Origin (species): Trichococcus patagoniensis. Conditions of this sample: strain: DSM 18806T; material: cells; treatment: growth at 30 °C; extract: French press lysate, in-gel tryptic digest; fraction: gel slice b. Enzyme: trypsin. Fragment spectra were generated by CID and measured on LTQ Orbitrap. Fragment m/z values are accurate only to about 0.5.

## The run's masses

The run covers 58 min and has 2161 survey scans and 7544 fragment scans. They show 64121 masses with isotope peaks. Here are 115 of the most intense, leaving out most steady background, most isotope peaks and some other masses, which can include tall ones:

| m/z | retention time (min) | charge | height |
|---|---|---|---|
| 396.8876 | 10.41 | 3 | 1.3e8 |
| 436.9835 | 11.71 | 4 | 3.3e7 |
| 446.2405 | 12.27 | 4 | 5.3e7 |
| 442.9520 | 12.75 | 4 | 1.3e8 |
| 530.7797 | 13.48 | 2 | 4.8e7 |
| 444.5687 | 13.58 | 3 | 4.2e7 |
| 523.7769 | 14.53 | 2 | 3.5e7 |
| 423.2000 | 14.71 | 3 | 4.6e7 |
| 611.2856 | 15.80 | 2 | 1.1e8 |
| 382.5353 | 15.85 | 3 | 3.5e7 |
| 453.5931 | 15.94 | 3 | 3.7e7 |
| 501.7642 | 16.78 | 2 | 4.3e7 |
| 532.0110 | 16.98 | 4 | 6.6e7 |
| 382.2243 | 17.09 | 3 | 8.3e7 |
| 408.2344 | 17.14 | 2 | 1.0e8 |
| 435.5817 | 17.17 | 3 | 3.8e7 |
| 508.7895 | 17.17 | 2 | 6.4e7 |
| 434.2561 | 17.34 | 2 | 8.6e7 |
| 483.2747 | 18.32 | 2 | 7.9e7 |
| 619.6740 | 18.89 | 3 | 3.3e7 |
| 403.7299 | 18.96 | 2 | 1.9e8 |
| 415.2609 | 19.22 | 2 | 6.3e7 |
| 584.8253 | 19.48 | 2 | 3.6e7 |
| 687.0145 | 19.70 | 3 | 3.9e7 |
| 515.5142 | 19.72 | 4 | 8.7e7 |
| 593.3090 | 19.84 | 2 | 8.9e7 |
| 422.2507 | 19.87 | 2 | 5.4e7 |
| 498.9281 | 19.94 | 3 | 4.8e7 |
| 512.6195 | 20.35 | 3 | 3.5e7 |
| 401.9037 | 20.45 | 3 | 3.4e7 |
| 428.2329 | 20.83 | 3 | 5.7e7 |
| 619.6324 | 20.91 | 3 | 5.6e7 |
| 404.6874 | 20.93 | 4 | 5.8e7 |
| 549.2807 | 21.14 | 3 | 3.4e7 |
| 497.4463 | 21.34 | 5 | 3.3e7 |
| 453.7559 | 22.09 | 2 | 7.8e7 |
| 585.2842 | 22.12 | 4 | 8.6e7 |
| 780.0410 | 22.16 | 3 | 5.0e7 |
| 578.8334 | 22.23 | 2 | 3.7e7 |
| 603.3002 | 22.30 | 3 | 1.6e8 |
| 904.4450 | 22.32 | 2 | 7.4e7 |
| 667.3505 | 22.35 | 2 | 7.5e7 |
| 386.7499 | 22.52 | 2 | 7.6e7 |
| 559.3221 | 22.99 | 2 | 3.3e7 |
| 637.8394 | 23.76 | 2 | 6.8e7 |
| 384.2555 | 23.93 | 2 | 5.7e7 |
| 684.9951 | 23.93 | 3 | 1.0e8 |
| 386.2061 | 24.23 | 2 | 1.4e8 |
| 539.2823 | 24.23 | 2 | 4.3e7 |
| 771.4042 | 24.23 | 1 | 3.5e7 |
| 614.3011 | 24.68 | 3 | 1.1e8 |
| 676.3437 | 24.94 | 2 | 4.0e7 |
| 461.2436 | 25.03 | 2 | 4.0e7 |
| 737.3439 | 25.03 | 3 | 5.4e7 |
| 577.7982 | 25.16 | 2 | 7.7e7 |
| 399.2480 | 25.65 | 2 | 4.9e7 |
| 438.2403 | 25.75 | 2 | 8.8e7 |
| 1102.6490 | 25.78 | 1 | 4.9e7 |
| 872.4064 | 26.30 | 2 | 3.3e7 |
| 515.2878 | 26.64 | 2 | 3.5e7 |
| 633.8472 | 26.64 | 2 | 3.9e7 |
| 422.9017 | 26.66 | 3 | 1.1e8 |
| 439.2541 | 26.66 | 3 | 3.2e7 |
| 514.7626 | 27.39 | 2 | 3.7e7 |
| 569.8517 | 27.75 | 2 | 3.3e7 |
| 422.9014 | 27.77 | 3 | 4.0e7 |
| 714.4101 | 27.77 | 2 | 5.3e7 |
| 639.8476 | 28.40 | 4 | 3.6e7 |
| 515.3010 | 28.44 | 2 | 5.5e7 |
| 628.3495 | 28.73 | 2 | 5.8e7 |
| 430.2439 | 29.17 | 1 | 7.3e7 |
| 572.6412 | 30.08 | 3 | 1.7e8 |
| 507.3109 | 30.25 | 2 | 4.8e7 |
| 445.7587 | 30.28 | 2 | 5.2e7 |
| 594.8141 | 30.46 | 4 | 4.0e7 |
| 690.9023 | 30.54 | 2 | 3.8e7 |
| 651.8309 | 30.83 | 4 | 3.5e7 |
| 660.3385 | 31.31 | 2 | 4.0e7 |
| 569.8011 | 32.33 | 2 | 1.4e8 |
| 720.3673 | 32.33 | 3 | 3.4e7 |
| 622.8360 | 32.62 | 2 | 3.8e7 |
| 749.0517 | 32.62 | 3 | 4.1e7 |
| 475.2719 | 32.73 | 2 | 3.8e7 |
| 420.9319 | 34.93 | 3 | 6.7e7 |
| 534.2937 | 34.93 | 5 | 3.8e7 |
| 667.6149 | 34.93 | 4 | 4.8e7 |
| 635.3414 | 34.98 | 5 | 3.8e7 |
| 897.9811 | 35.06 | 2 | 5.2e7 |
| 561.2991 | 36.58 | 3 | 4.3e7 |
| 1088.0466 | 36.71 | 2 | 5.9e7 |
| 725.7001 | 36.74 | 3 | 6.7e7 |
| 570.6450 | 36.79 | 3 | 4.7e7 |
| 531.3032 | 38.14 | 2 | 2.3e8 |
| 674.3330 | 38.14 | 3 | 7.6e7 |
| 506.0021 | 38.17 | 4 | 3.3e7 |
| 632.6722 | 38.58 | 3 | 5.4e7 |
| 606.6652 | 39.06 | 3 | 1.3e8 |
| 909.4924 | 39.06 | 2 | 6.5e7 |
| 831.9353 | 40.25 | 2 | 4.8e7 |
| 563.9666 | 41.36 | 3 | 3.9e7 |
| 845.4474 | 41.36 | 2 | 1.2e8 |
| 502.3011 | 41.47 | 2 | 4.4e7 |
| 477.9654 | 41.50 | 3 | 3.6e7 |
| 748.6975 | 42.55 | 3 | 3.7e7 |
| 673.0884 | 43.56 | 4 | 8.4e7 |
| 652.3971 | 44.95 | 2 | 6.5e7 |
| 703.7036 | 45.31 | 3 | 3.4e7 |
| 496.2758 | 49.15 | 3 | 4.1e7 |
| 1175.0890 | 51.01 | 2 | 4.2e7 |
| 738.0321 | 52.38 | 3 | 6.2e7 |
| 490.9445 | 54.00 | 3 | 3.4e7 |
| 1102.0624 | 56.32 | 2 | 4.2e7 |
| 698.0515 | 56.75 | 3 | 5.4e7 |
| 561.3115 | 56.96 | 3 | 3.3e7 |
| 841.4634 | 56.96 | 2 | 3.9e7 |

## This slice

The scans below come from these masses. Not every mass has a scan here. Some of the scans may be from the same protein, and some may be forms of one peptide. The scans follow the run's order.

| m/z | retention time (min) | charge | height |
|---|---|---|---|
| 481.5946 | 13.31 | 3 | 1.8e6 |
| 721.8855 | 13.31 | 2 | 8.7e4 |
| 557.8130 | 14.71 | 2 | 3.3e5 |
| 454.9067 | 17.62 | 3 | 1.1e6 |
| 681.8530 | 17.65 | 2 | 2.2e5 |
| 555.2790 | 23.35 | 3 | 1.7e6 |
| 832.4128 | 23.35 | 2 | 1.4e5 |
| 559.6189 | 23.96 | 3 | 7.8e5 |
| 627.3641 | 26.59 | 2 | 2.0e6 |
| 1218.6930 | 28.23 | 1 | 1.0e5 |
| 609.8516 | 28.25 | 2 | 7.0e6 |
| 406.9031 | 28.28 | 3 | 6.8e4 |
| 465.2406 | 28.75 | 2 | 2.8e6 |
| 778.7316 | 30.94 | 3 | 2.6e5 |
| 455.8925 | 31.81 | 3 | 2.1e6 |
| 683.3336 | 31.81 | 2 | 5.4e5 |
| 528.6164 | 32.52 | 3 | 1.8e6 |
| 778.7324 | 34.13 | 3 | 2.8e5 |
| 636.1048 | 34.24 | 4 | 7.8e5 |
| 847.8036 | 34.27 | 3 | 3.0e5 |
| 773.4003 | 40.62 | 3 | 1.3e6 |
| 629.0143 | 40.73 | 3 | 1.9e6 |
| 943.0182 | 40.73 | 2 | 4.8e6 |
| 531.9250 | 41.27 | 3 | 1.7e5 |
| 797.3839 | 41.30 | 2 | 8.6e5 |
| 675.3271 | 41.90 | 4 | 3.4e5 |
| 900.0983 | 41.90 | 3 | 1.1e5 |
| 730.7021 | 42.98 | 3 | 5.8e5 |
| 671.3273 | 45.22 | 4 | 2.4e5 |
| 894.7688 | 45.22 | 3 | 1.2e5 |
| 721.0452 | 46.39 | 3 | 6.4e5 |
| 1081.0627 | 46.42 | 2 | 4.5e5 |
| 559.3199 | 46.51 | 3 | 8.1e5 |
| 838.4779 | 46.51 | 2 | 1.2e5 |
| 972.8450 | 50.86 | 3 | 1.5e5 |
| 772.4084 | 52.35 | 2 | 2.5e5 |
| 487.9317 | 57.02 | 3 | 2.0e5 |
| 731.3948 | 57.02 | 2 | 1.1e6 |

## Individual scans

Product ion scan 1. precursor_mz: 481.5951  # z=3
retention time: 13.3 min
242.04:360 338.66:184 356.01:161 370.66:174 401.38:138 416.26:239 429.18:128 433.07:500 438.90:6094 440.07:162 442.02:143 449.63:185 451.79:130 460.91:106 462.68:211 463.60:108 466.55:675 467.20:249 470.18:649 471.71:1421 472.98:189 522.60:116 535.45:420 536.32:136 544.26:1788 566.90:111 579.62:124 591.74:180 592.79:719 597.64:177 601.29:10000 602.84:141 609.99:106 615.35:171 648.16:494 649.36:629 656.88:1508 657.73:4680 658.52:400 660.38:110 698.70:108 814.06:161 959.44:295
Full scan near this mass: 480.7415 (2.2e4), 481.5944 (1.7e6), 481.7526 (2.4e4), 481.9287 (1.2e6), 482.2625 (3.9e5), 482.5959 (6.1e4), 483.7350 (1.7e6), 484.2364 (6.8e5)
Top candidate: GAINQQTDAAGLRK
Confidence in the match: almost certain
Protein: Tyrosine--tRNA ligase (tyrS, A0A2T5IPC6)
Fragment annotation: 242.04 = b3, 438.90 = y12³⁺, 462.68 = y13³⁺, 467.20 = b5-NH3, 471.71 = y9-NH3²⁺ or y9-H2O²⁺, 535.45 = y10-H2O²⁺, 544.26 = y5, 601.29 = y11²⁺, 657.73 = y12²⁺, 959.44 = y9

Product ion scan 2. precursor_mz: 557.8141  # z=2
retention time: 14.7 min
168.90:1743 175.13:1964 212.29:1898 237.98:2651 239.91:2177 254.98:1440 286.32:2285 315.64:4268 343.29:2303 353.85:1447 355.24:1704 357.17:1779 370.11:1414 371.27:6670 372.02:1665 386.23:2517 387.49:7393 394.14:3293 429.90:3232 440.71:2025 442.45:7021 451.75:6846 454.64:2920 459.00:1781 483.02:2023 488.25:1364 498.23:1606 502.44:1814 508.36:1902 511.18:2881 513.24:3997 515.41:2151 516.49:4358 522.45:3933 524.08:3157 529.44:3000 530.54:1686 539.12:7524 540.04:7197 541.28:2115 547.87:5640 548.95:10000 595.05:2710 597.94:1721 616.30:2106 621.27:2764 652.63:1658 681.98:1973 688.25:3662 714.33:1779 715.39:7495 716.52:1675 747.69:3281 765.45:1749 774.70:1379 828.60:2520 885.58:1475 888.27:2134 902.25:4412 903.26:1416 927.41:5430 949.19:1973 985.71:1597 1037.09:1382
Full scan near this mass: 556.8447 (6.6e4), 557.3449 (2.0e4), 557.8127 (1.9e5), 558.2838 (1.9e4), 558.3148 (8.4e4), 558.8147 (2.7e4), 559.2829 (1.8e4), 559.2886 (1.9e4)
Top candidate: unknown

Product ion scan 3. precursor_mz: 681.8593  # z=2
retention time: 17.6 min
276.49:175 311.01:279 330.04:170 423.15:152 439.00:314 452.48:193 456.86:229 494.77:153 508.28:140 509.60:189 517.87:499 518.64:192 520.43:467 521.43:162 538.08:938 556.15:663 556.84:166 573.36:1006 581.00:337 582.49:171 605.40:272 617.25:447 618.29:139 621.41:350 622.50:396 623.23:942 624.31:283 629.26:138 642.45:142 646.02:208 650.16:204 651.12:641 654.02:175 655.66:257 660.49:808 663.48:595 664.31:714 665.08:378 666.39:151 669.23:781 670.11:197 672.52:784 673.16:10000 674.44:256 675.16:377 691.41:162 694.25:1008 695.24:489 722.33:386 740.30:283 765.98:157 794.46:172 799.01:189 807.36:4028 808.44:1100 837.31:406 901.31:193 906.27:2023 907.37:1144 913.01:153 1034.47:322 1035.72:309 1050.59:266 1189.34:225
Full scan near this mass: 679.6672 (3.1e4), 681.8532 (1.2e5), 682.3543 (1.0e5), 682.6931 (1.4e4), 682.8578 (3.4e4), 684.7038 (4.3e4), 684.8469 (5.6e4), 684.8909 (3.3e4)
Top candidate: EAQKVLASEMTR
Confidence in the match: almost certain
Protein: Tyrosine--tRNA ligase (tyrS, A0A2T5IPC6)
Fragment annotation: 311.01 = b3-H2O, 439.00 = b4-H2O, 517.87 = y9²⁺, 538.08 = b5-H2O, 556.15 = b5, 617.25 = y11²⁺, 623.23 = y5, 624.31 = y5 iso1, 669.23 = b6, 670.11 = b6 iso1, 673.16 = prec-H2O²⁺, 694.25 = y6, 695.24 = y6 iso1, 722.33 = b7-H2O, 740.30 = b7, 807.36 = y7, 808.44 = y7 iso1, 906.27 = y8, 907.37 = y8 iso1, 1034.47 = y9

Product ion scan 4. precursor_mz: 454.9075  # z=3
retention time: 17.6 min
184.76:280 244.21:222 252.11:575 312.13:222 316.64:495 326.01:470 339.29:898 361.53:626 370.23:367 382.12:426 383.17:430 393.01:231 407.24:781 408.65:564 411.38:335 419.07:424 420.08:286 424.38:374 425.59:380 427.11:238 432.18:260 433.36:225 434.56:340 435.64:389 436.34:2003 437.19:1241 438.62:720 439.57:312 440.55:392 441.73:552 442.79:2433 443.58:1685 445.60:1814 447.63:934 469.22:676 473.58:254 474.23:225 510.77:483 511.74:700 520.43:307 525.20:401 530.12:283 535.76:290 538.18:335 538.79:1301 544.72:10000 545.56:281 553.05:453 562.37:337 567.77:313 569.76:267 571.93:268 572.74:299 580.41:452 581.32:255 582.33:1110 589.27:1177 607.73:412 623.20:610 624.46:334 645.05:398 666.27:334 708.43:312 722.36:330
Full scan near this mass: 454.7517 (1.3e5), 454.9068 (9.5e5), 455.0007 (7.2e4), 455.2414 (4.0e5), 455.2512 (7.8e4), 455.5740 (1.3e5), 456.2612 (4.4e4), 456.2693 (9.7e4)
Top candidate: EAQKVLASEMTR
Confidence in the match: highly likely
Protein: Tyrosine--tRNA ligase (tyrS, A0A2T5IPC6)
Fragment annotation: 407.24 = y3, 544.72 = b10²⁺, 623.20 = y5

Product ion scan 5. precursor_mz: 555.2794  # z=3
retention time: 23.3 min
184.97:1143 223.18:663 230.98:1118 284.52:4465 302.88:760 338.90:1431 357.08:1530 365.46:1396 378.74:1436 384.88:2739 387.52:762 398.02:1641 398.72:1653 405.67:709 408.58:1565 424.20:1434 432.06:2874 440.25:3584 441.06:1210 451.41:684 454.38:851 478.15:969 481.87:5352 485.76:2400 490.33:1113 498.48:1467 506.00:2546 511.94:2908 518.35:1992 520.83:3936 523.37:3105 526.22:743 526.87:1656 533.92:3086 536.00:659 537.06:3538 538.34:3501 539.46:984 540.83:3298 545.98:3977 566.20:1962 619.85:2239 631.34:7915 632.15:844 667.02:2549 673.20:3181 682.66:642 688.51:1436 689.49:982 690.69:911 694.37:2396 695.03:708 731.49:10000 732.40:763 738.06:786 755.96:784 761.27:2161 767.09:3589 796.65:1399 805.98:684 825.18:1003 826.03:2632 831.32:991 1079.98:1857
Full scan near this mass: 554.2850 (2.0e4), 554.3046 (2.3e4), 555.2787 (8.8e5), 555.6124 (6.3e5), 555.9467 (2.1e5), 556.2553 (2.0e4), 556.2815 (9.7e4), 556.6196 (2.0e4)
Top candidate: MASLYGATLHTQSQR
Confidence in the match: almost certain
Protein: Putative Zn-dependent peptidase (C8U37_10732, A0A2T5ILG3)
Fragment annotation: 338.90 = b7-H2O²⁺, 378.74 = y6²⁺, 485.76 = y8²⁺, 511.94 = y14³⁺, 518.35 = y4, 523.37 = b10²⁺, 566.20 = b5, 631.34 = y11²⁺, 694.37 = b7, 731.49 = y13²⁺, 767.09 = y14²⁺

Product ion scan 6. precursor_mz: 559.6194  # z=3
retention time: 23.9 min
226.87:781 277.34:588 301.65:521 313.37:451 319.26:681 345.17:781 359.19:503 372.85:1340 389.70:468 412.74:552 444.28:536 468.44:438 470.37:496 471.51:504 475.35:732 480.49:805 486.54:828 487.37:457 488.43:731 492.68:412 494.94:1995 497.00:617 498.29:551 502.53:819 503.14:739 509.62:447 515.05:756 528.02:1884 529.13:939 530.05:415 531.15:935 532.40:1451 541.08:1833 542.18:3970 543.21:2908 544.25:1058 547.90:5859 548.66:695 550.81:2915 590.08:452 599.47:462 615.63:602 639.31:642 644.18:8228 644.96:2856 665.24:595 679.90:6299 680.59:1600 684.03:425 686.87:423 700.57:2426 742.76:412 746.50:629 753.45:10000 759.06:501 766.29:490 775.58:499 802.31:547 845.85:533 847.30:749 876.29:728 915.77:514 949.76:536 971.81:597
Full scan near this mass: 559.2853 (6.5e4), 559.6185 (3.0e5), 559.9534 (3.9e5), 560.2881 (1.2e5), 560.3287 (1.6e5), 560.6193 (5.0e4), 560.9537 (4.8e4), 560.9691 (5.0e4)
Top candidate: GNFAGM(ox)EGLLGQGPKGK
Confidence in the match: highly likely
Protein: Signal recognition particle protein (ffh, A0A2T5IAF9)
Fragment annotation: 486.54 = y5, 494.94 = b10-H2O²⁺, 532.40 = b11²⁺, 542.18 = y11²⁺, 644.18 = y13²⁺, 679.90 = y14²⁺, 753.45 = y15²⁺

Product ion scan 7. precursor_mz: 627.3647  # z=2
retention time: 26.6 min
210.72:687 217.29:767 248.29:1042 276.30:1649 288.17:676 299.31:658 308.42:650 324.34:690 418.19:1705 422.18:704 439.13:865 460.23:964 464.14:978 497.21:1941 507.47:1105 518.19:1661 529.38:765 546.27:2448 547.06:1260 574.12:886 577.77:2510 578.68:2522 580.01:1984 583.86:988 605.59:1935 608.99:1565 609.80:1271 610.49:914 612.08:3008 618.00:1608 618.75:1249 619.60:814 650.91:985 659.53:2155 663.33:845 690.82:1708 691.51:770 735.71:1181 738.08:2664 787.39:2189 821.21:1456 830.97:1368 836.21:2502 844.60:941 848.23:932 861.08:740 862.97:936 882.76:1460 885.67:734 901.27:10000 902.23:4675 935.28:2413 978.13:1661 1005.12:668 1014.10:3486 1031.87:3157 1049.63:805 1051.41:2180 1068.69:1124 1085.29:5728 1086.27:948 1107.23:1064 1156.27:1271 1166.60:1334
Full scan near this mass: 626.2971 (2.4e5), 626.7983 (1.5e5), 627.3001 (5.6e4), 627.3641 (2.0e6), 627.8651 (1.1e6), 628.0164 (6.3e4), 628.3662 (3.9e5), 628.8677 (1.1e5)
Top candidate: PAAINQLQTLGK
Confidence in the match: almost certain
Protein: Signal recognition particle protein (ffh, A0A2T5IAF9)
Fragment annotation: 418.19 = y4, 439.13 = a5, 546.27 = y5, 578.68 = y11²⁺, 787.39 = y7, 836.21 = b8, 901.27 = y8, 902.23 = y8 iso1, 1014.10 = y9, 1085.29 = y10, 1086.27 = y10 iso1

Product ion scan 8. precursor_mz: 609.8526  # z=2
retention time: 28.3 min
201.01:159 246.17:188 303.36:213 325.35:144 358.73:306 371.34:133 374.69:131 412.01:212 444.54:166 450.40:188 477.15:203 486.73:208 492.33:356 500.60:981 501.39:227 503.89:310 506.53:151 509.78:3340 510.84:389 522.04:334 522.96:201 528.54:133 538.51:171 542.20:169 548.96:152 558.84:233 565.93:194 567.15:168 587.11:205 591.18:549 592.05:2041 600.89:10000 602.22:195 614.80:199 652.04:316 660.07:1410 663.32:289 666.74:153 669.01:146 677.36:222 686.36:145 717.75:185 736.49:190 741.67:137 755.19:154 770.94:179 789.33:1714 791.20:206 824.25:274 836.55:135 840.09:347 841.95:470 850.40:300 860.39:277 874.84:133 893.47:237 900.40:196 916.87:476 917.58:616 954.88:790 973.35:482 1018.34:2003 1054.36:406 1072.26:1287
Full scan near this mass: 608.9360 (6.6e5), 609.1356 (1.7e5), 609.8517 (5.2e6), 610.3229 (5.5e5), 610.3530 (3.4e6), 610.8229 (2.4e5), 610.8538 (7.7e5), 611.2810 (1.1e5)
Top candidate: SLTQETSLIVK
Confidence in the match: almost certain
Protein: Asparagine--tRNA ligase (asnS, A0A2T5ILL7)
Fragment annotation: 412.01 = b4-H2O, 500.60 = y9-H2O²⁺, 509.78 = y9²⁺, 600.89 = prec-H2O²⁺, 660.07 = b6 or y6, 789.33 = y7, 860.39 = b8, 973.35 = b9, 1018.34 = y9, 1054.36 = b10-H2O, 1072.26 = b10

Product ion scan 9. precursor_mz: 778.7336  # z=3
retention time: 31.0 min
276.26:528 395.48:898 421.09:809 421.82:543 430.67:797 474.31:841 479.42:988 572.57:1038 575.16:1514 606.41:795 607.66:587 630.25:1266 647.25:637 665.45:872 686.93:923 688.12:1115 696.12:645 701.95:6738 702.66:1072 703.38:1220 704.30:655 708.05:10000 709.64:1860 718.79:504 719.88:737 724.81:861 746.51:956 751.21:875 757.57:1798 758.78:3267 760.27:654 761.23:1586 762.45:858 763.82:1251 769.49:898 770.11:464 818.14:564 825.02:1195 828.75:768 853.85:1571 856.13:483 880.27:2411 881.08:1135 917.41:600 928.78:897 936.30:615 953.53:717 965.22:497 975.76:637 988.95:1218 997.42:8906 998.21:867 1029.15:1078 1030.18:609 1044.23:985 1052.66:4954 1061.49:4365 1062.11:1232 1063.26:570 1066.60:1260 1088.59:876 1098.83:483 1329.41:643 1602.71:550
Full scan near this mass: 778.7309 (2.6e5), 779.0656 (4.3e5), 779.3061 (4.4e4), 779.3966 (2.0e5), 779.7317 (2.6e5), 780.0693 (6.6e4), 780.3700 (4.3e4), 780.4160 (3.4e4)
Top candidate: VLQSM(ox)DQVVENANALTAQMKK
Confidence in the match: highly likely
Protein: Tyrosine--tRNA ligase (tyrS, A0A2T5IPC6)
Fragment annotation: 575.16 = b5, 630.25 = b11²⁺, 665.45 = y18³⁺, 708.05 = y19³⁺, 709.64 = y13²⁺, 758.78 = y14²⁺ or b14²⁺, 880.27 = y16²⁺, 917.41 = b8, 965.22 = b18²⁺, 997.42 = y18²⁺, 1052.66 = y19-H2O²⁺, 1061.49 = y19²⁺

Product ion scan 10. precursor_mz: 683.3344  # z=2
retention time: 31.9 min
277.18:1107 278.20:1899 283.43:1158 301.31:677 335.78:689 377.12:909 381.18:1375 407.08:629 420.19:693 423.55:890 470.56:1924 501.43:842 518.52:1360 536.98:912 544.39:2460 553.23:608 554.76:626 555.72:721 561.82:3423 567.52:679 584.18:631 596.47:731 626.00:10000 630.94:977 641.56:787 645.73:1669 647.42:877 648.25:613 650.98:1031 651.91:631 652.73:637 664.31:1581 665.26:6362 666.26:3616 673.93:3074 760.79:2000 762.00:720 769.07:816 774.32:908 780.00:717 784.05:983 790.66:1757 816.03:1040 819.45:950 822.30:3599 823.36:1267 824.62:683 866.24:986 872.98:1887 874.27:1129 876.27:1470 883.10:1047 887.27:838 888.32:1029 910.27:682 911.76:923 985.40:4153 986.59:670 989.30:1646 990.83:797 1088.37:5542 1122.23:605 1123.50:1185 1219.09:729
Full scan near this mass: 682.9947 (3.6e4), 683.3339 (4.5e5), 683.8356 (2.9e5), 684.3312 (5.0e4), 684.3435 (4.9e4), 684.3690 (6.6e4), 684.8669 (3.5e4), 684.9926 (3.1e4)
Top candidate: DGAHYFQGIVMK
Confidence in the match: almost certain
Protein: Asparagine--tRNA ligase (asnS, A0A2T5ILL7)
Fragment annotation: 278.20 = y2, 377.12 = y3, 381.18 = b4, 561.82 = y9²⁺, 626.00 = y11²⁺, 673.93 = prec-H2O²⁺, 822.30 = y7, 823.36 = y7 iso1, 876.27 = b8, 985.40 = y8, 986.59 = y8 iso1, 989.30 = b9, 1088.37 = b10

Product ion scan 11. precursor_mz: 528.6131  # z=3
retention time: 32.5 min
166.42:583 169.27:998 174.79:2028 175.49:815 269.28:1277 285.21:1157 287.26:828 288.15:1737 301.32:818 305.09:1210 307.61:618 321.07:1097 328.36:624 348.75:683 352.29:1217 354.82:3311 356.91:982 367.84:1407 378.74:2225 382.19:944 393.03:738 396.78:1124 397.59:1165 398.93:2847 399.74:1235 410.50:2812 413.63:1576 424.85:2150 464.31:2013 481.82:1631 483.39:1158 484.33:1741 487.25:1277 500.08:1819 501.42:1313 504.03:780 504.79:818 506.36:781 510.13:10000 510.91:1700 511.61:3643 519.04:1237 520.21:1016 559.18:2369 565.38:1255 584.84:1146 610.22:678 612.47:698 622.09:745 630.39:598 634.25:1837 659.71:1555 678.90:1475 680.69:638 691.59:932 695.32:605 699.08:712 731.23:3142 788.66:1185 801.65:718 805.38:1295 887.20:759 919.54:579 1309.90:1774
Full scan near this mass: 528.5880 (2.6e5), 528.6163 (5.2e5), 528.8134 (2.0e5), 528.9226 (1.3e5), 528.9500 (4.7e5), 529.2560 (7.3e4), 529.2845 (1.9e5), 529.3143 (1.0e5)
Top candidate: none found

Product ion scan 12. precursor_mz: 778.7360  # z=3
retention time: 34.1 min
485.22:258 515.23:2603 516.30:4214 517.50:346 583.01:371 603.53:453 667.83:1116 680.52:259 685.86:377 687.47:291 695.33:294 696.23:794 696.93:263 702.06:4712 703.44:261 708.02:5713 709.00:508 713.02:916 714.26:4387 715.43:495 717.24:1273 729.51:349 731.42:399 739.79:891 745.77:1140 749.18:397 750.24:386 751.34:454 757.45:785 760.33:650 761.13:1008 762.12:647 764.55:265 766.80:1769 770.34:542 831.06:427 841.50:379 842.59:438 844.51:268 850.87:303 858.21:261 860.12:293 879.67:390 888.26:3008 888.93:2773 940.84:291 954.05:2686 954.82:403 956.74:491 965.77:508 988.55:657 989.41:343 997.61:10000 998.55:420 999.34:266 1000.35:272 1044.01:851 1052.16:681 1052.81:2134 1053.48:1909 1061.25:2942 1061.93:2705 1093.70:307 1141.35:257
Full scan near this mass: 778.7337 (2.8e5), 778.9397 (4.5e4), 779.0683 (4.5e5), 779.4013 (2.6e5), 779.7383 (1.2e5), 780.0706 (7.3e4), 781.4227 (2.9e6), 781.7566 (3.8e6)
Same precursor as scan 9, but 3 min later. A modification may sit on another residue here, which would move the fragments between the two sites. The peaks in common include scan 9's y18²⁺, y19²⁺ and y19³⁺.
Top candidate: VLQSMDQVVENANALTAQM(ox)KK
Confidence in the match: highly likely
Protein: Tyrosine--tRNA ligase (tyrS, A0A2T5IPC6)
Fragment annotation: 667.83 = y12²⁺, 708.02 = y19³⁺, 717.24 = y13²⁺, 745.77 = y20³⁺, 766.80 = y14²⁺, 831.06 = y15²⁺, 888.26 = y16²⁺, 954.05 = y17²⁺, 997.61 = y18²⁺, 1061.93 = y19²⁺

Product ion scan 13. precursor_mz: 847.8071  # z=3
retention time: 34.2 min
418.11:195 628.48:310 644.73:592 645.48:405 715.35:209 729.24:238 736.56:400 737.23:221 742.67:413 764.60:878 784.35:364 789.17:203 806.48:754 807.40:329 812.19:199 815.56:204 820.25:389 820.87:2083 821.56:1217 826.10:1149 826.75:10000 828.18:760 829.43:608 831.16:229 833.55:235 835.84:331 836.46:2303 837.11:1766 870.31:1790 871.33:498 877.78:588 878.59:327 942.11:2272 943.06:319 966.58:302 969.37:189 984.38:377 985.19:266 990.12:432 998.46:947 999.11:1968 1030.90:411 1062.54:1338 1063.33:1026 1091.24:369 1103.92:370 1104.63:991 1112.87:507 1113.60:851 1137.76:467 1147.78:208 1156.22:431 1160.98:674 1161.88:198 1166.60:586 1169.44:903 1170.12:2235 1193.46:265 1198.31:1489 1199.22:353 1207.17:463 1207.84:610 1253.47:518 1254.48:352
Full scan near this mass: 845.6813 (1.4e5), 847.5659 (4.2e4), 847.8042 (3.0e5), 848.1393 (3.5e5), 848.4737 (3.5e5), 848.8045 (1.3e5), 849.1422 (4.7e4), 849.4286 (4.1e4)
Top candidate: RPM(ox)LVAADVYRPAAINQLQTLGK
Confidence in the match: almost certain
Protein: Signal recognition particle protein (ffh, A0A2T5IAF9)
Fragment annotation: 764.60 = b14²⁺, 820.87 = b15²⁺, 836.46 = y15²⁺, 870.31 = b8, 871.33 = b8 iso1, 942.11 = b17²⁺, 969.37 = b9, 998.46 = b18²⁺, 1170.12 = b21²⁺, 1198.31 = b22²⁺

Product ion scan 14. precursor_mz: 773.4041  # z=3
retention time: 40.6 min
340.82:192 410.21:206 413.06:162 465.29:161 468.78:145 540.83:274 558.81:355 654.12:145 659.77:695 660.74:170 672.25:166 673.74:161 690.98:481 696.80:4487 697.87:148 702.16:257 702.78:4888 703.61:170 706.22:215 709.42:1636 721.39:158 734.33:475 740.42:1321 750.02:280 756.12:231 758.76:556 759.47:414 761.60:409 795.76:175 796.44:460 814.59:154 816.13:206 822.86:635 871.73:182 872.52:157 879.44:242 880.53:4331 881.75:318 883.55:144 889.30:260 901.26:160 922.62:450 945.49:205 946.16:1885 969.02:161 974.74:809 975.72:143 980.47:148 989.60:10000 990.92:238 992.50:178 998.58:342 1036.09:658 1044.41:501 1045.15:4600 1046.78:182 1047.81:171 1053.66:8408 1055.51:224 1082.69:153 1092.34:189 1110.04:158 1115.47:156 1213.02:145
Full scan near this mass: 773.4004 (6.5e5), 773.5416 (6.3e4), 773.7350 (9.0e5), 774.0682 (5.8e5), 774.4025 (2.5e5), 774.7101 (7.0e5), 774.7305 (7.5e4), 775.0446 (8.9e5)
Compared with scan 9, this peptide measures about 15.99 Da lighter. Recurring here: scan 9's y13²⁺ and y16²⁺. Moved by the same mass, divided by the ion's charge: that scan's y18²⁺ to 989.60, y19²⁺ to 1053.66, y19³⁺ to 702.78.
Top candidate: VLQSMDQVVENANALTAQMKK
Confidence in the match: almost certain
Protein: Tyrosine--tRNA ligase (tyrS, A0A2T5IPC6)
Fragment annotation: 659.77 = y12²⁺, 702.78 = y19³⁺, 709.42 = y13²⁺, 740.42 = y20³⁺, 822.86 = y15²⁺, 880.53 = y16²⁺, 946.16 = y17²⁺, 989.60 = y18²⁺, 1053.66 = y19²⁺

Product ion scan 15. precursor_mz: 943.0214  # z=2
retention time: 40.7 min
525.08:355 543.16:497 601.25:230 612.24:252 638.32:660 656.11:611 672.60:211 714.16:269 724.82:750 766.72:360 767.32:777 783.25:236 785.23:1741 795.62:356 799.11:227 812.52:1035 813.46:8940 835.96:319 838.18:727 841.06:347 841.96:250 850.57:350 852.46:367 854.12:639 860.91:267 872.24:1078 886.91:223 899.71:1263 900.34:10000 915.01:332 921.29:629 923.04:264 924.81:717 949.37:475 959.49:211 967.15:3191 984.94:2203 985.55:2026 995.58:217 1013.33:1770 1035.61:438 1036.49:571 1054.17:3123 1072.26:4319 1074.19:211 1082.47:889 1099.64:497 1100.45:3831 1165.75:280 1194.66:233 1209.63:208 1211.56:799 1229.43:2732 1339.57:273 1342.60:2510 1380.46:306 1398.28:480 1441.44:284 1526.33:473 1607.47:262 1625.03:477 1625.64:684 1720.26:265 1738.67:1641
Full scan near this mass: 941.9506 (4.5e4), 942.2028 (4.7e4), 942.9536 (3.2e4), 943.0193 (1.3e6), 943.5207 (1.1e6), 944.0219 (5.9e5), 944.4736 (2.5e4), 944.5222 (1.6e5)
Top candidate: ALGSDVLESLSPTQQVIK
Confidence in the match: almost certain
Protein: Signal recognition particle protein (ffh, A0A2T5IAF9)
Fragment annotation: 525.08 = b6-H2O, 543.16 = b6, 638.32 = b7-H2O, 656.11 = b7, 767.32 = b8-H2O, 785.23 = b8, 813.46 = y7, 854.12 = b9-H2O, 872.24 = b9, 900.34 = y8, 967.15 = b10-H2O, 985.55 = b10, 1013.33 = y9, 1054.17 = b11-H2O, 1072.26 = b11, 1082.47 = y10-H2O, 1100.45 = y10, 1211.56 = y11-H2O, 1229.43 = y11, 1342.60 = y12, 1380.46 = b14-H2O, 1738.67 = b17

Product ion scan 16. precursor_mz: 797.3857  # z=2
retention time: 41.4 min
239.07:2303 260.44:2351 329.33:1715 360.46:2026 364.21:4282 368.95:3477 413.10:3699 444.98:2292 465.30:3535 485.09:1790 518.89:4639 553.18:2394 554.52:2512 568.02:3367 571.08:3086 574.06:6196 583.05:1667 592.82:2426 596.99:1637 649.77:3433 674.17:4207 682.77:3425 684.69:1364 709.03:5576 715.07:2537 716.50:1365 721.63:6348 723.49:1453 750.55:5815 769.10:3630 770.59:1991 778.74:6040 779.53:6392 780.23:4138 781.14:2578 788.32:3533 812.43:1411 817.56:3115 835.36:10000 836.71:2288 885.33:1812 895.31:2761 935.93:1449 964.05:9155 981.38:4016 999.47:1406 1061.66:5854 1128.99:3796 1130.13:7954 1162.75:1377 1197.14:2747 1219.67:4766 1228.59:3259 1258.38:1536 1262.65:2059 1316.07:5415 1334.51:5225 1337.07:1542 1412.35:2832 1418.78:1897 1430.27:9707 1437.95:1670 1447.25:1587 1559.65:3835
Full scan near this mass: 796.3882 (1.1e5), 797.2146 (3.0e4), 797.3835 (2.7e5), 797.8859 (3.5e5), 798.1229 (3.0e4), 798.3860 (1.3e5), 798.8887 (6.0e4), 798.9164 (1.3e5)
Top candidate: ATYEFFNQEGFIK
Confidence in the match: almost certain
Protein: Asparagine--tRNA ligase (asnS, A0A2T5ILL7)
Fragment annotation: 260.44 = y2, 465.30 = b4, 721.63 = y6, 788.32 = prec-H2O²⁺, 835.36 = y7, 1258.38 = y10, 1334.51 = b11

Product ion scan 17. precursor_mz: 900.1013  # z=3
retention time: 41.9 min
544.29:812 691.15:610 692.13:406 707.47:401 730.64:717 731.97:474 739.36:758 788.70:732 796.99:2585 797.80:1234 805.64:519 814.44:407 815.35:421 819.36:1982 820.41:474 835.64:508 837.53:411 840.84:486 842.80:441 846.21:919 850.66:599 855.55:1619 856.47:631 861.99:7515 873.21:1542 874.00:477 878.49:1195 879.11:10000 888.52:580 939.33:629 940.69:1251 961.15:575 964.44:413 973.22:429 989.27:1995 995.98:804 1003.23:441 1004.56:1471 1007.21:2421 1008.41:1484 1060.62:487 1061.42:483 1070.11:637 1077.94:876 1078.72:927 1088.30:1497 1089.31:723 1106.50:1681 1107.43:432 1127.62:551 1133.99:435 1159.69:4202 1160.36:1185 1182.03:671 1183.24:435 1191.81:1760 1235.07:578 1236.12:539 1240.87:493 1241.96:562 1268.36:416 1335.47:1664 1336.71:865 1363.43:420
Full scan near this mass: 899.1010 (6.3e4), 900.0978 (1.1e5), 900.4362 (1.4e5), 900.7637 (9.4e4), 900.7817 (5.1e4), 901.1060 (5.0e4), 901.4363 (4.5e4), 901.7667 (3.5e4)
Top candidate: DGAHYFQGIVM(ox)KNDVGEELFDVAK
Confidence in the match: almost certain
Protein: Asparagine--tRNA ligase (asnS, A0A2T5ILL7)
Fragment annotation: 691.15 = b6, 739.36 = b13²⁺, 796.99 = b14²⁺ or y14-H2O²⁺, 805.64 = y14²⁺, 819.36 = b7 or y21³⁺, 846.21 = b15²⁺, 855.55 = y15²⁺, 861.99 = y23³⁺, 939.33 = b17²⁺, 940.69 = y17²⁺, 989.27 = b9, 1004.56 = y18²⁺, 1007.21 = y9, 1008.41 = y9 iso1, 1077.94 = y19²⁺, 1088.30 = b10, 1089.31 = b10 iso1, 1106.50 = y10, 1107.43 = y10 iso1, 1133.99 = b20²⁺, 1159.69 = y20²⁺, 1191.81 = b21²⁺, 1240.87 = b22²⁺, 1335.47 = y12, 1363.43 = b12

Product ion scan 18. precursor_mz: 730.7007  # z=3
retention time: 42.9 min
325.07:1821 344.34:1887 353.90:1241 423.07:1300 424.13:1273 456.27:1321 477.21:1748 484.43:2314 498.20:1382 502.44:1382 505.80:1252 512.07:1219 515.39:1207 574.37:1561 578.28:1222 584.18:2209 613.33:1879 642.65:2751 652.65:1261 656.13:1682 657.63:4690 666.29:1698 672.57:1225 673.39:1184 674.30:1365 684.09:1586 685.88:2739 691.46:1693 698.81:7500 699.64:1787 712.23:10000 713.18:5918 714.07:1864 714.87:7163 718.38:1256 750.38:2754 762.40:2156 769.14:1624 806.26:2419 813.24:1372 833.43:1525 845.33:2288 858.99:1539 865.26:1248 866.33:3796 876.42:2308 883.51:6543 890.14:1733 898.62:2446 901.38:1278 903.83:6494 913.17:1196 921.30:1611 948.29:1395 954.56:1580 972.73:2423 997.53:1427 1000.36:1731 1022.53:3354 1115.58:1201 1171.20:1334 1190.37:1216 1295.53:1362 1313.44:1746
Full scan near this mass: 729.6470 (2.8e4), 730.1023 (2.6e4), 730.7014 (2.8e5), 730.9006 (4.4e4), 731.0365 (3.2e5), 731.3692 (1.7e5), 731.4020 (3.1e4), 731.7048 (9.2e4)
Top candidate: VLQSMDQVVENANALTAQMK
Confidence in the match: highly likely
Protein: Tyrosine--tRNA ligase (tyrS, A0A2T5IPC6)
Fragment annotation: 477.21 = y4, 578.28 = y5, 657.63 = b12²⁺, 674.30 = b6, 691.46 = y6, 714.87 = b13²⁺, 762.40 = y7, 876.42 = y8, 883.51 = b8-H2O, 901.38 = b8, 1000.36 = b9, 1022.53 = b19²⁺

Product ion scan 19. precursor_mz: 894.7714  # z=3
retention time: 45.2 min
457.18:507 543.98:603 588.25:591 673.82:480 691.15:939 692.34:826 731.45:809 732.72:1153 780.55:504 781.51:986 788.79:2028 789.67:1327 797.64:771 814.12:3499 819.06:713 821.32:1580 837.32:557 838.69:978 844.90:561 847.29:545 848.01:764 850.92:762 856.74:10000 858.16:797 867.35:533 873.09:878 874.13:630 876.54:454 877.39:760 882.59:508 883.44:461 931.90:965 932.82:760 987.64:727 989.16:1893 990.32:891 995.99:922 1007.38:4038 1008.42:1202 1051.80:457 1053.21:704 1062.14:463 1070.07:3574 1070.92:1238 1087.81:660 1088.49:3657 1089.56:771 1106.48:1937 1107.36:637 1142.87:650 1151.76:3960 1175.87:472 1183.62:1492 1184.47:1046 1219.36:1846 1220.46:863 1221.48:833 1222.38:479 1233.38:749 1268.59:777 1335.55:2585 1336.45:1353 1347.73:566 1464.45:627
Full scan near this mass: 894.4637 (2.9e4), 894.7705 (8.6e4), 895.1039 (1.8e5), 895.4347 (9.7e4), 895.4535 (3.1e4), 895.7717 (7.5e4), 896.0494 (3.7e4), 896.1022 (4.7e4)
Against scan 17, the neutral mass is about 15.99 Da lighter. Shared peaks include scan 17's b6, b10, y9, y10 and y12. Moved by the same mass, divided by the ion's charge: scan 17's b13²⁺ to 731.45, b21²⁺ to 1183.62, y15²⁺ to 847.29, y19²⁺ to 1070.07, y20²⁺ to 1151.76.
Top candidate: DGAHYFQGIVMKNDVGEELFDVAK
Confidence in the match: almost certain
Protein: Asparagine--tRNA ligase (asnS, A0A2T5ILL7)
Fragment annotation: 543.98 = b5, 691.15 = b6, 692.34 = y6, 731.45 = b13²⁺, 732.72 = y13²⁺, 788.79 = b14²⁺ or y14-H2O²⁺, 814.12 = y21³⁺, 821.32 = y7, 847.29 = y15²⁺, 856.74 = y23³⁺, 995.99 = b18²⁺, 1007.38 = y9, 1008.42 = y9 iso1, 1070.07 = y19²⁺, 1088.49 = b10, 1089.56 = b10 iso1, 1106.48 = y10, 1107.36 = y10 iso1, 1151.76 = y20²⁺, 1183.62 = b21²⁺, 1219.36 = b11, 1220.46 = b11 iso1, 1221.48 = y11, 1222.38 = y11 iso1, 1268.59 = b23²⁺, 1335.55 = y12, 1336.45 = y12 iso1

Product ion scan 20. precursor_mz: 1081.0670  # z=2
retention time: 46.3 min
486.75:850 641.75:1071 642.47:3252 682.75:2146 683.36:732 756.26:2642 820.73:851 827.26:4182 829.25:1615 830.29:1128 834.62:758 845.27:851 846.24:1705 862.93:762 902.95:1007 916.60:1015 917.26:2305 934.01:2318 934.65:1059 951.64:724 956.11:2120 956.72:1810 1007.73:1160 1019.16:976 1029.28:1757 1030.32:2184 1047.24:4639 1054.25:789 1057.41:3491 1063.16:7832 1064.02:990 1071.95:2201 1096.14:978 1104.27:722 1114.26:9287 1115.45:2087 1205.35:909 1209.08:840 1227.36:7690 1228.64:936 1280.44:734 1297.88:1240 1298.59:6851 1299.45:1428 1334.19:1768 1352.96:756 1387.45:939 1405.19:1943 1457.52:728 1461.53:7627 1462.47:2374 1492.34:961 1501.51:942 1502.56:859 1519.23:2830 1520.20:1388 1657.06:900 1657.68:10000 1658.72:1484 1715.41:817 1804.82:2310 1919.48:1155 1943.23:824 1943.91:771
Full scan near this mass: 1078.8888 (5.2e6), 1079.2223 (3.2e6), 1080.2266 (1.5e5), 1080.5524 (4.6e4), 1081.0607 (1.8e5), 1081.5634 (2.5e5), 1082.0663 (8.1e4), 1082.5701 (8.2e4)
Top candidate: QLDFPVYALGTEANPVDIAK
Confidence in the match: almost certain
Protein: Signal recognition particle protein (ffh, A0A2T5IAF9)
Fragment annotation: 642.47 = y6, 683.36 = b6-NH3, 756.26 = y7, 827.26 = y8, 829.25 = y16²⁺, 845.27 = b7-H2O, 846.24 = b7-NH3, 902.95 = y17²⁺, 917.26 = b8-NH3, 956.11 = y9, 1029.28 = b9-H2O, 1030.32 = b9-NH3, 1047.24 = b9, 1057.41 = y10, 1071.95 = prec-H2O²⁺, 1104.27 = b10, 1114.26 = y11, 1115.45 = y11 iso1, 1205.35 = b11, 1227.36 = y12, 1280.44 = y13-H2O, 1298.59 = y13, 1299.45 = y13 iso1, 1387.45 = b13-H2O, 1461.53 = y14, 1462.47 = y14 iso1, 1501.51 = b14-H2O, 1657.68 = y16, 1658.72 = y16 iso1, 1804.82 = y17, 1943.91 = b18

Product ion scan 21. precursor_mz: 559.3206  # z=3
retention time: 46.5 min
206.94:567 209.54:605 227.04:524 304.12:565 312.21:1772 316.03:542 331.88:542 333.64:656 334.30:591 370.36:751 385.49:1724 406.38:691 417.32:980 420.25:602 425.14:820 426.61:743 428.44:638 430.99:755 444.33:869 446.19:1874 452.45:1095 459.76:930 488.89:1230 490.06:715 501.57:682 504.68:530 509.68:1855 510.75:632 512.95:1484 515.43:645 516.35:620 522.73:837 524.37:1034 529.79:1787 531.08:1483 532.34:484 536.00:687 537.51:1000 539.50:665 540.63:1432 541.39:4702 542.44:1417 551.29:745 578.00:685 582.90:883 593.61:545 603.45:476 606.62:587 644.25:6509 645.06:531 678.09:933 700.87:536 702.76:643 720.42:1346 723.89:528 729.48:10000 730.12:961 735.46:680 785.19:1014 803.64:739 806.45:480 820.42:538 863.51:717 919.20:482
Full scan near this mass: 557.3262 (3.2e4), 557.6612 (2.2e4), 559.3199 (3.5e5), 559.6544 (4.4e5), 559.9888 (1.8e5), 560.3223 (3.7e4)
Top candidate: AFGLTIPLMLKADGTK
Confidence in the match: almost certain
Protein: Tyrosine--tRNA ligase (tyrS, A0A2T5IPC6)
Fragment annotation: 420.25 = y4, 488.89 = y9²⁺, 529.79 = b10²⁺ or y15-H2O³⁺, 537.51 = y10²⁺, 603.45 = b6, 644.25 = y12²⁺, 700.87 = y13²⁺, 720.42 = y14-H2O²⁺, 729.48 = y14²⁺, 863.51 = y8

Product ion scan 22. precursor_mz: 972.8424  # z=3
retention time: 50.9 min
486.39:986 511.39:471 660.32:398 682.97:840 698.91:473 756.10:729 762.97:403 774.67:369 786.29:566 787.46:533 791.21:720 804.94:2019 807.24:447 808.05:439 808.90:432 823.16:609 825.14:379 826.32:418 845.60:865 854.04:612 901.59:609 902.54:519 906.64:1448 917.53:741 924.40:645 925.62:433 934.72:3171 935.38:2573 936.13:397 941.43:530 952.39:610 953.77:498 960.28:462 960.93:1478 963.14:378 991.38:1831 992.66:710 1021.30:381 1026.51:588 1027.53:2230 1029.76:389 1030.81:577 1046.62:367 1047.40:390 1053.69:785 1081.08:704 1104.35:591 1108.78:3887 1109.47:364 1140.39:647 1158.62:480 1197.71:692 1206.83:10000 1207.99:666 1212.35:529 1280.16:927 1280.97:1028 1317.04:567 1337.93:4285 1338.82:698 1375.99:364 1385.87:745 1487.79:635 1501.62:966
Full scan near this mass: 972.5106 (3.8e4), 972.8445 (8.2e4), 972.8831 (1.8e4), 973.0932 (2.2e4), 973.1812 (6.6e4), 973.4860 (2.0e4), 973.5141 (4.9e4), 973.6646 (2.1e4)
Top candidate: QLDFPVYALGTEANPVDIAKQAVEQAK selected as M+1
Confidence in the match: less likely
Lower-ranked matches: QLDFPVYALGTEANPVDIAKQ(deam)AVEQAK (less likely); QLDFPVYALGTEANPVDIAKQAVEQ(deam)AK (less likely)
Protein: Signal recognition particle protein (ffh, A0A2T5IAF9)
Fragment annotation for the leading candidate: 698.91 = y13²⁺, 756.10 = y14²⁺, 804.94 = y23³⁺, 845.60 = b7-H2O, 901.59 = y8, 906.64 = y17²⁺, 917.53 = b8-NH3, 935.38 = y18²⁺, 991.38 = y19²⁺, 1027.53 = y20²⁺, 1047.40 = b9, 1108.78 = y21²⁺, 1206.83 = y23²⁺, 1280.16 = y24²⁺, 1337.93 = y25²⁺, 1501.62 = b14-H2O

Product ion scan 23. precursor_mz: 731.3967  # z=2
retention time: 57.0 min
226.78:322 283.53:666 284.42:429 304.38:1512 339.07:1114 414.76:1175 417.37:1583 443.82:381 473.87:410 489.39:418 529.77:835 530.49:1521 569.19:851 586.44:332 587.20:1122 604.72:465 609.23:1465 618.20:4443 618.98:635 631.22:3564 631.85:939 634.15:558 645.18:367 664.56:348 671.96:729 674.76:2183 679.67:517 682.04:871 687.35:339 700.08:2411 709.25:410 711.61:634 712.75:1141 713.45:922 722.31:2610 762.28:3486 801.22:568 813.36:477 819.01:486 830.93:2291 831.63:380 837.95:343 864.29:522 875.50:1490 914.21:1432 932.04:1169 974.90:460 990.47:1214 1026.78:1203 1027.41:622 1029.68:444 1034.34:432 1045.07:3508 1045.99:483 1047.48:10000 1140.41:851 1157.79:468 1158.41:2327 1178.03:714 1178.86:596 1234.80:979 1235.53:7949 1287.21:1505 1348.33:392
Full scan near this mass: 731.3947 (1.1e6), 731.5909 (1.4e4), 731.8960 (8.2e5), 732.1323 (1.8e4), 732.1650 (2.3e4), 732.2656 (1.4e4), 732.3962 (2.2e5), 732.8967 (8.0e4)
Top candidate: ILGMGDLMTLIER
Confidence in the match: almost certain
Protein: Signal recognition particle protein (ffh, A0A2T5IAF9)
Fragment annotation: 417.37 = y3, 530.49 = y4, 569.19 = b6-H2O, 587.20 = b6, 609.23 = y11-H2O²⁺, 618.20 = y11²⁺, 631.22 = y5, 674.76 = y12²⁺, 682.04 = b7-H2O, 700.08 = b7, 722.31 = prec-H2O²⁺, 762.28 = y6, 813.36 = b8-H2O, 875.50 = y7, 914.21 = b9-H2O, 990.47 = y8, 1027.41 = b10-H2O, 1047.48 = y9, 1140.41 = b11-H2O, 1158.41 = b11, 1235.53 = y11

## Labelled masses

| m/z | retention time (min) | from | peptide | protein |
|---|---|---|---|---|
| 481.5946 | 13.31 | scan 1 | GAINQQTDAAGLRK | tyrS |
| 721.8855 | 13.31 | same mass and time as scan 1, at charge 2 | GAINQQTDAAGLRK | tyrS |
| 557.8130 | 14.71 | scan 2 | unknown | - |
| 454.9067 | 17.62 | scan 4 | EAQKVLASEMTR | tyrS |
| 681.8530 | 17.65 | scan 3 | EAQKVLASEMTR | tyrS |
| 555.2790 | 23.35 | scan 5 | MASLYGATLHTQSQR | Putative Zn-dependent peptidase (A0A2T5ILG3) |
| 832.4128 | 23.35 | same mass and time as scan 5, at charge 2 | MASLYGATLHTQSQR | Putative Zn-dependent peptidase (A0A2T5ILG3) |
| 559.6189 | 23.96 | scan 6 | GNFAGM(ox)EGLLGQGPKGK | ffh |
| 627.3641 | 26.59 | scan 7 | PAAINQLQTLGK | ffh |
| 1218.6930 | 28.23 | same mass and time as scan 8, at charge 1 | SLTQETSLIVK | asnS |
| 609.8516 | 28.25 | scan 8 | SLTQETSLIVK | asnS |
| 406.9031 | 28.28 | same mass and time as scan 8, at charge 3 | SLTQETSLIVK | asnS |
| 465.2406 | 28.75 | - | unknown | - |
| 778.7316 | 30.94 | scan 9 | VLQSM(ox)DQVVENANALTAQMKK | tyrS |
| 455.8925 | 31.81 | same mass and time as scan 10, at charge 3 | DGAHYFQGIVMK | asnS |
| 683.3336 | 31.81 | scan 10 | DGAHYFQGIVMK | asnS |
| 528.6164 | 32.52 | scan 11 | unknown | - |
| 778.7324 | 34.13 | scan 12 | VLQSMDQVVENANALTAQM(ox)KK | tyrS |
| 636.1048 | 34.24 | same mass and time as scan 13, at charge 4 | RPM(ox)LVAADVYRPAAINQLQTLGK | ffh |
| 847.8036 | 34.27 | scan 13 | RPM(ox)LVAADVYRPAAINQLQTLGK | ffh |
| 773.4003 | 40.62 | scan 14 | VLQSMDQVVENANALTAQMKK | tyrS |
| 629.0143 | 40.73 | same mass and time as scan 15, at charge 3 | ALGSDVLESLSPTQQVIK | ffh |
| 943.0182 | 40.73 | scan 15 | ALGSDVLESLSPTQQVIK | ffh |
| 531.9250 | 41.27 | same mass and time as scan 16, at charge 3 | ATYEFFNQEGFIK | asnS |
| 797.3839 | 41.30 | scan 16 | ATYEFFNQEGFIK | asnS |
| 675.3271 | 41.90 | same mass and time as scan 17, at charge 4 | DGAHYFQGIVM(ox)KNDVGEELFDVAK | asnS |
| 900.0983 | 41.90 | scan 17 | DGAHYFQGIVM(ox)KNDVGEELFDVAK | asnS |
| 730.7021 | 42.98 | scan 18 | VLQSMDQVVENANALTAQMK | tyrS |
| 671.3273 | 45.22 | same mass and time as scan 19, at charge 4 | DGAHYFQGIVMKNDVGEELFDVAK | asnS |
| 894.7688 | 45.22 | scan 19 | DGAHYFQGIVMKNDVGEELFDVAK | asnS |
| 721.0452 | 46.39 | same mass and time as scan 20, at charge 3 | QLDFPVYALGTEANPVDIAK | ffh |
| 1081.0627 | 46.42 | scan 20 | QLDFPVYALGTEANPVDIAK | ffh |
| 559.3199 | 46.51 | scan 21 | AFGLTIPLMLKADGTK | tyrS |
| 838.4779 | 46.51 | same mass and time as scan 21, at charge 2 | AFGLTIPLMLKADGTK | tyrS |
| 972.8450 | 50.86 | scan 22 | QLDFPVYALGTEANPVDIAKQAVEQAK selected as M+1 (modification uncertain) | ffh |
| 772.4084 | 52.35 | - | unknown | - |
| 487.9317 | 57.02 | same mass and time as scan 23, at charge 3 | ILGMGDLMTLIER | ffh |
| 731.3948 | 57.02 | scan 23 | ILGMGDLMTLIER | ffh |

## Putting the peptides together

- Scans 1, 3, 4, 9, 12, 14, 18 and 21: 5 peptides of Tyrosine--tRNA ligase (tyrS, A0A2T5IPC6). These scans cover residues 11-24, 87-107, 215-230 and 293-304 of its 420 residues.
- Scans 6, 7, 13, 15, 20, 22 and 23: 7 peptides of Signal recognition particle protein (ffh, A0A2T5IAF9). These scans cover residues 60-77, 132-181, 295-307 and 433-449 of its 470 residues.
- Scans 8, 10, 16, 17 and 19: 4 peptides of Asparagine--tRNA ligase (asnS, A0A2T5ILL7). These scans cover residues 34-68 and 135-147 of its 427 residues.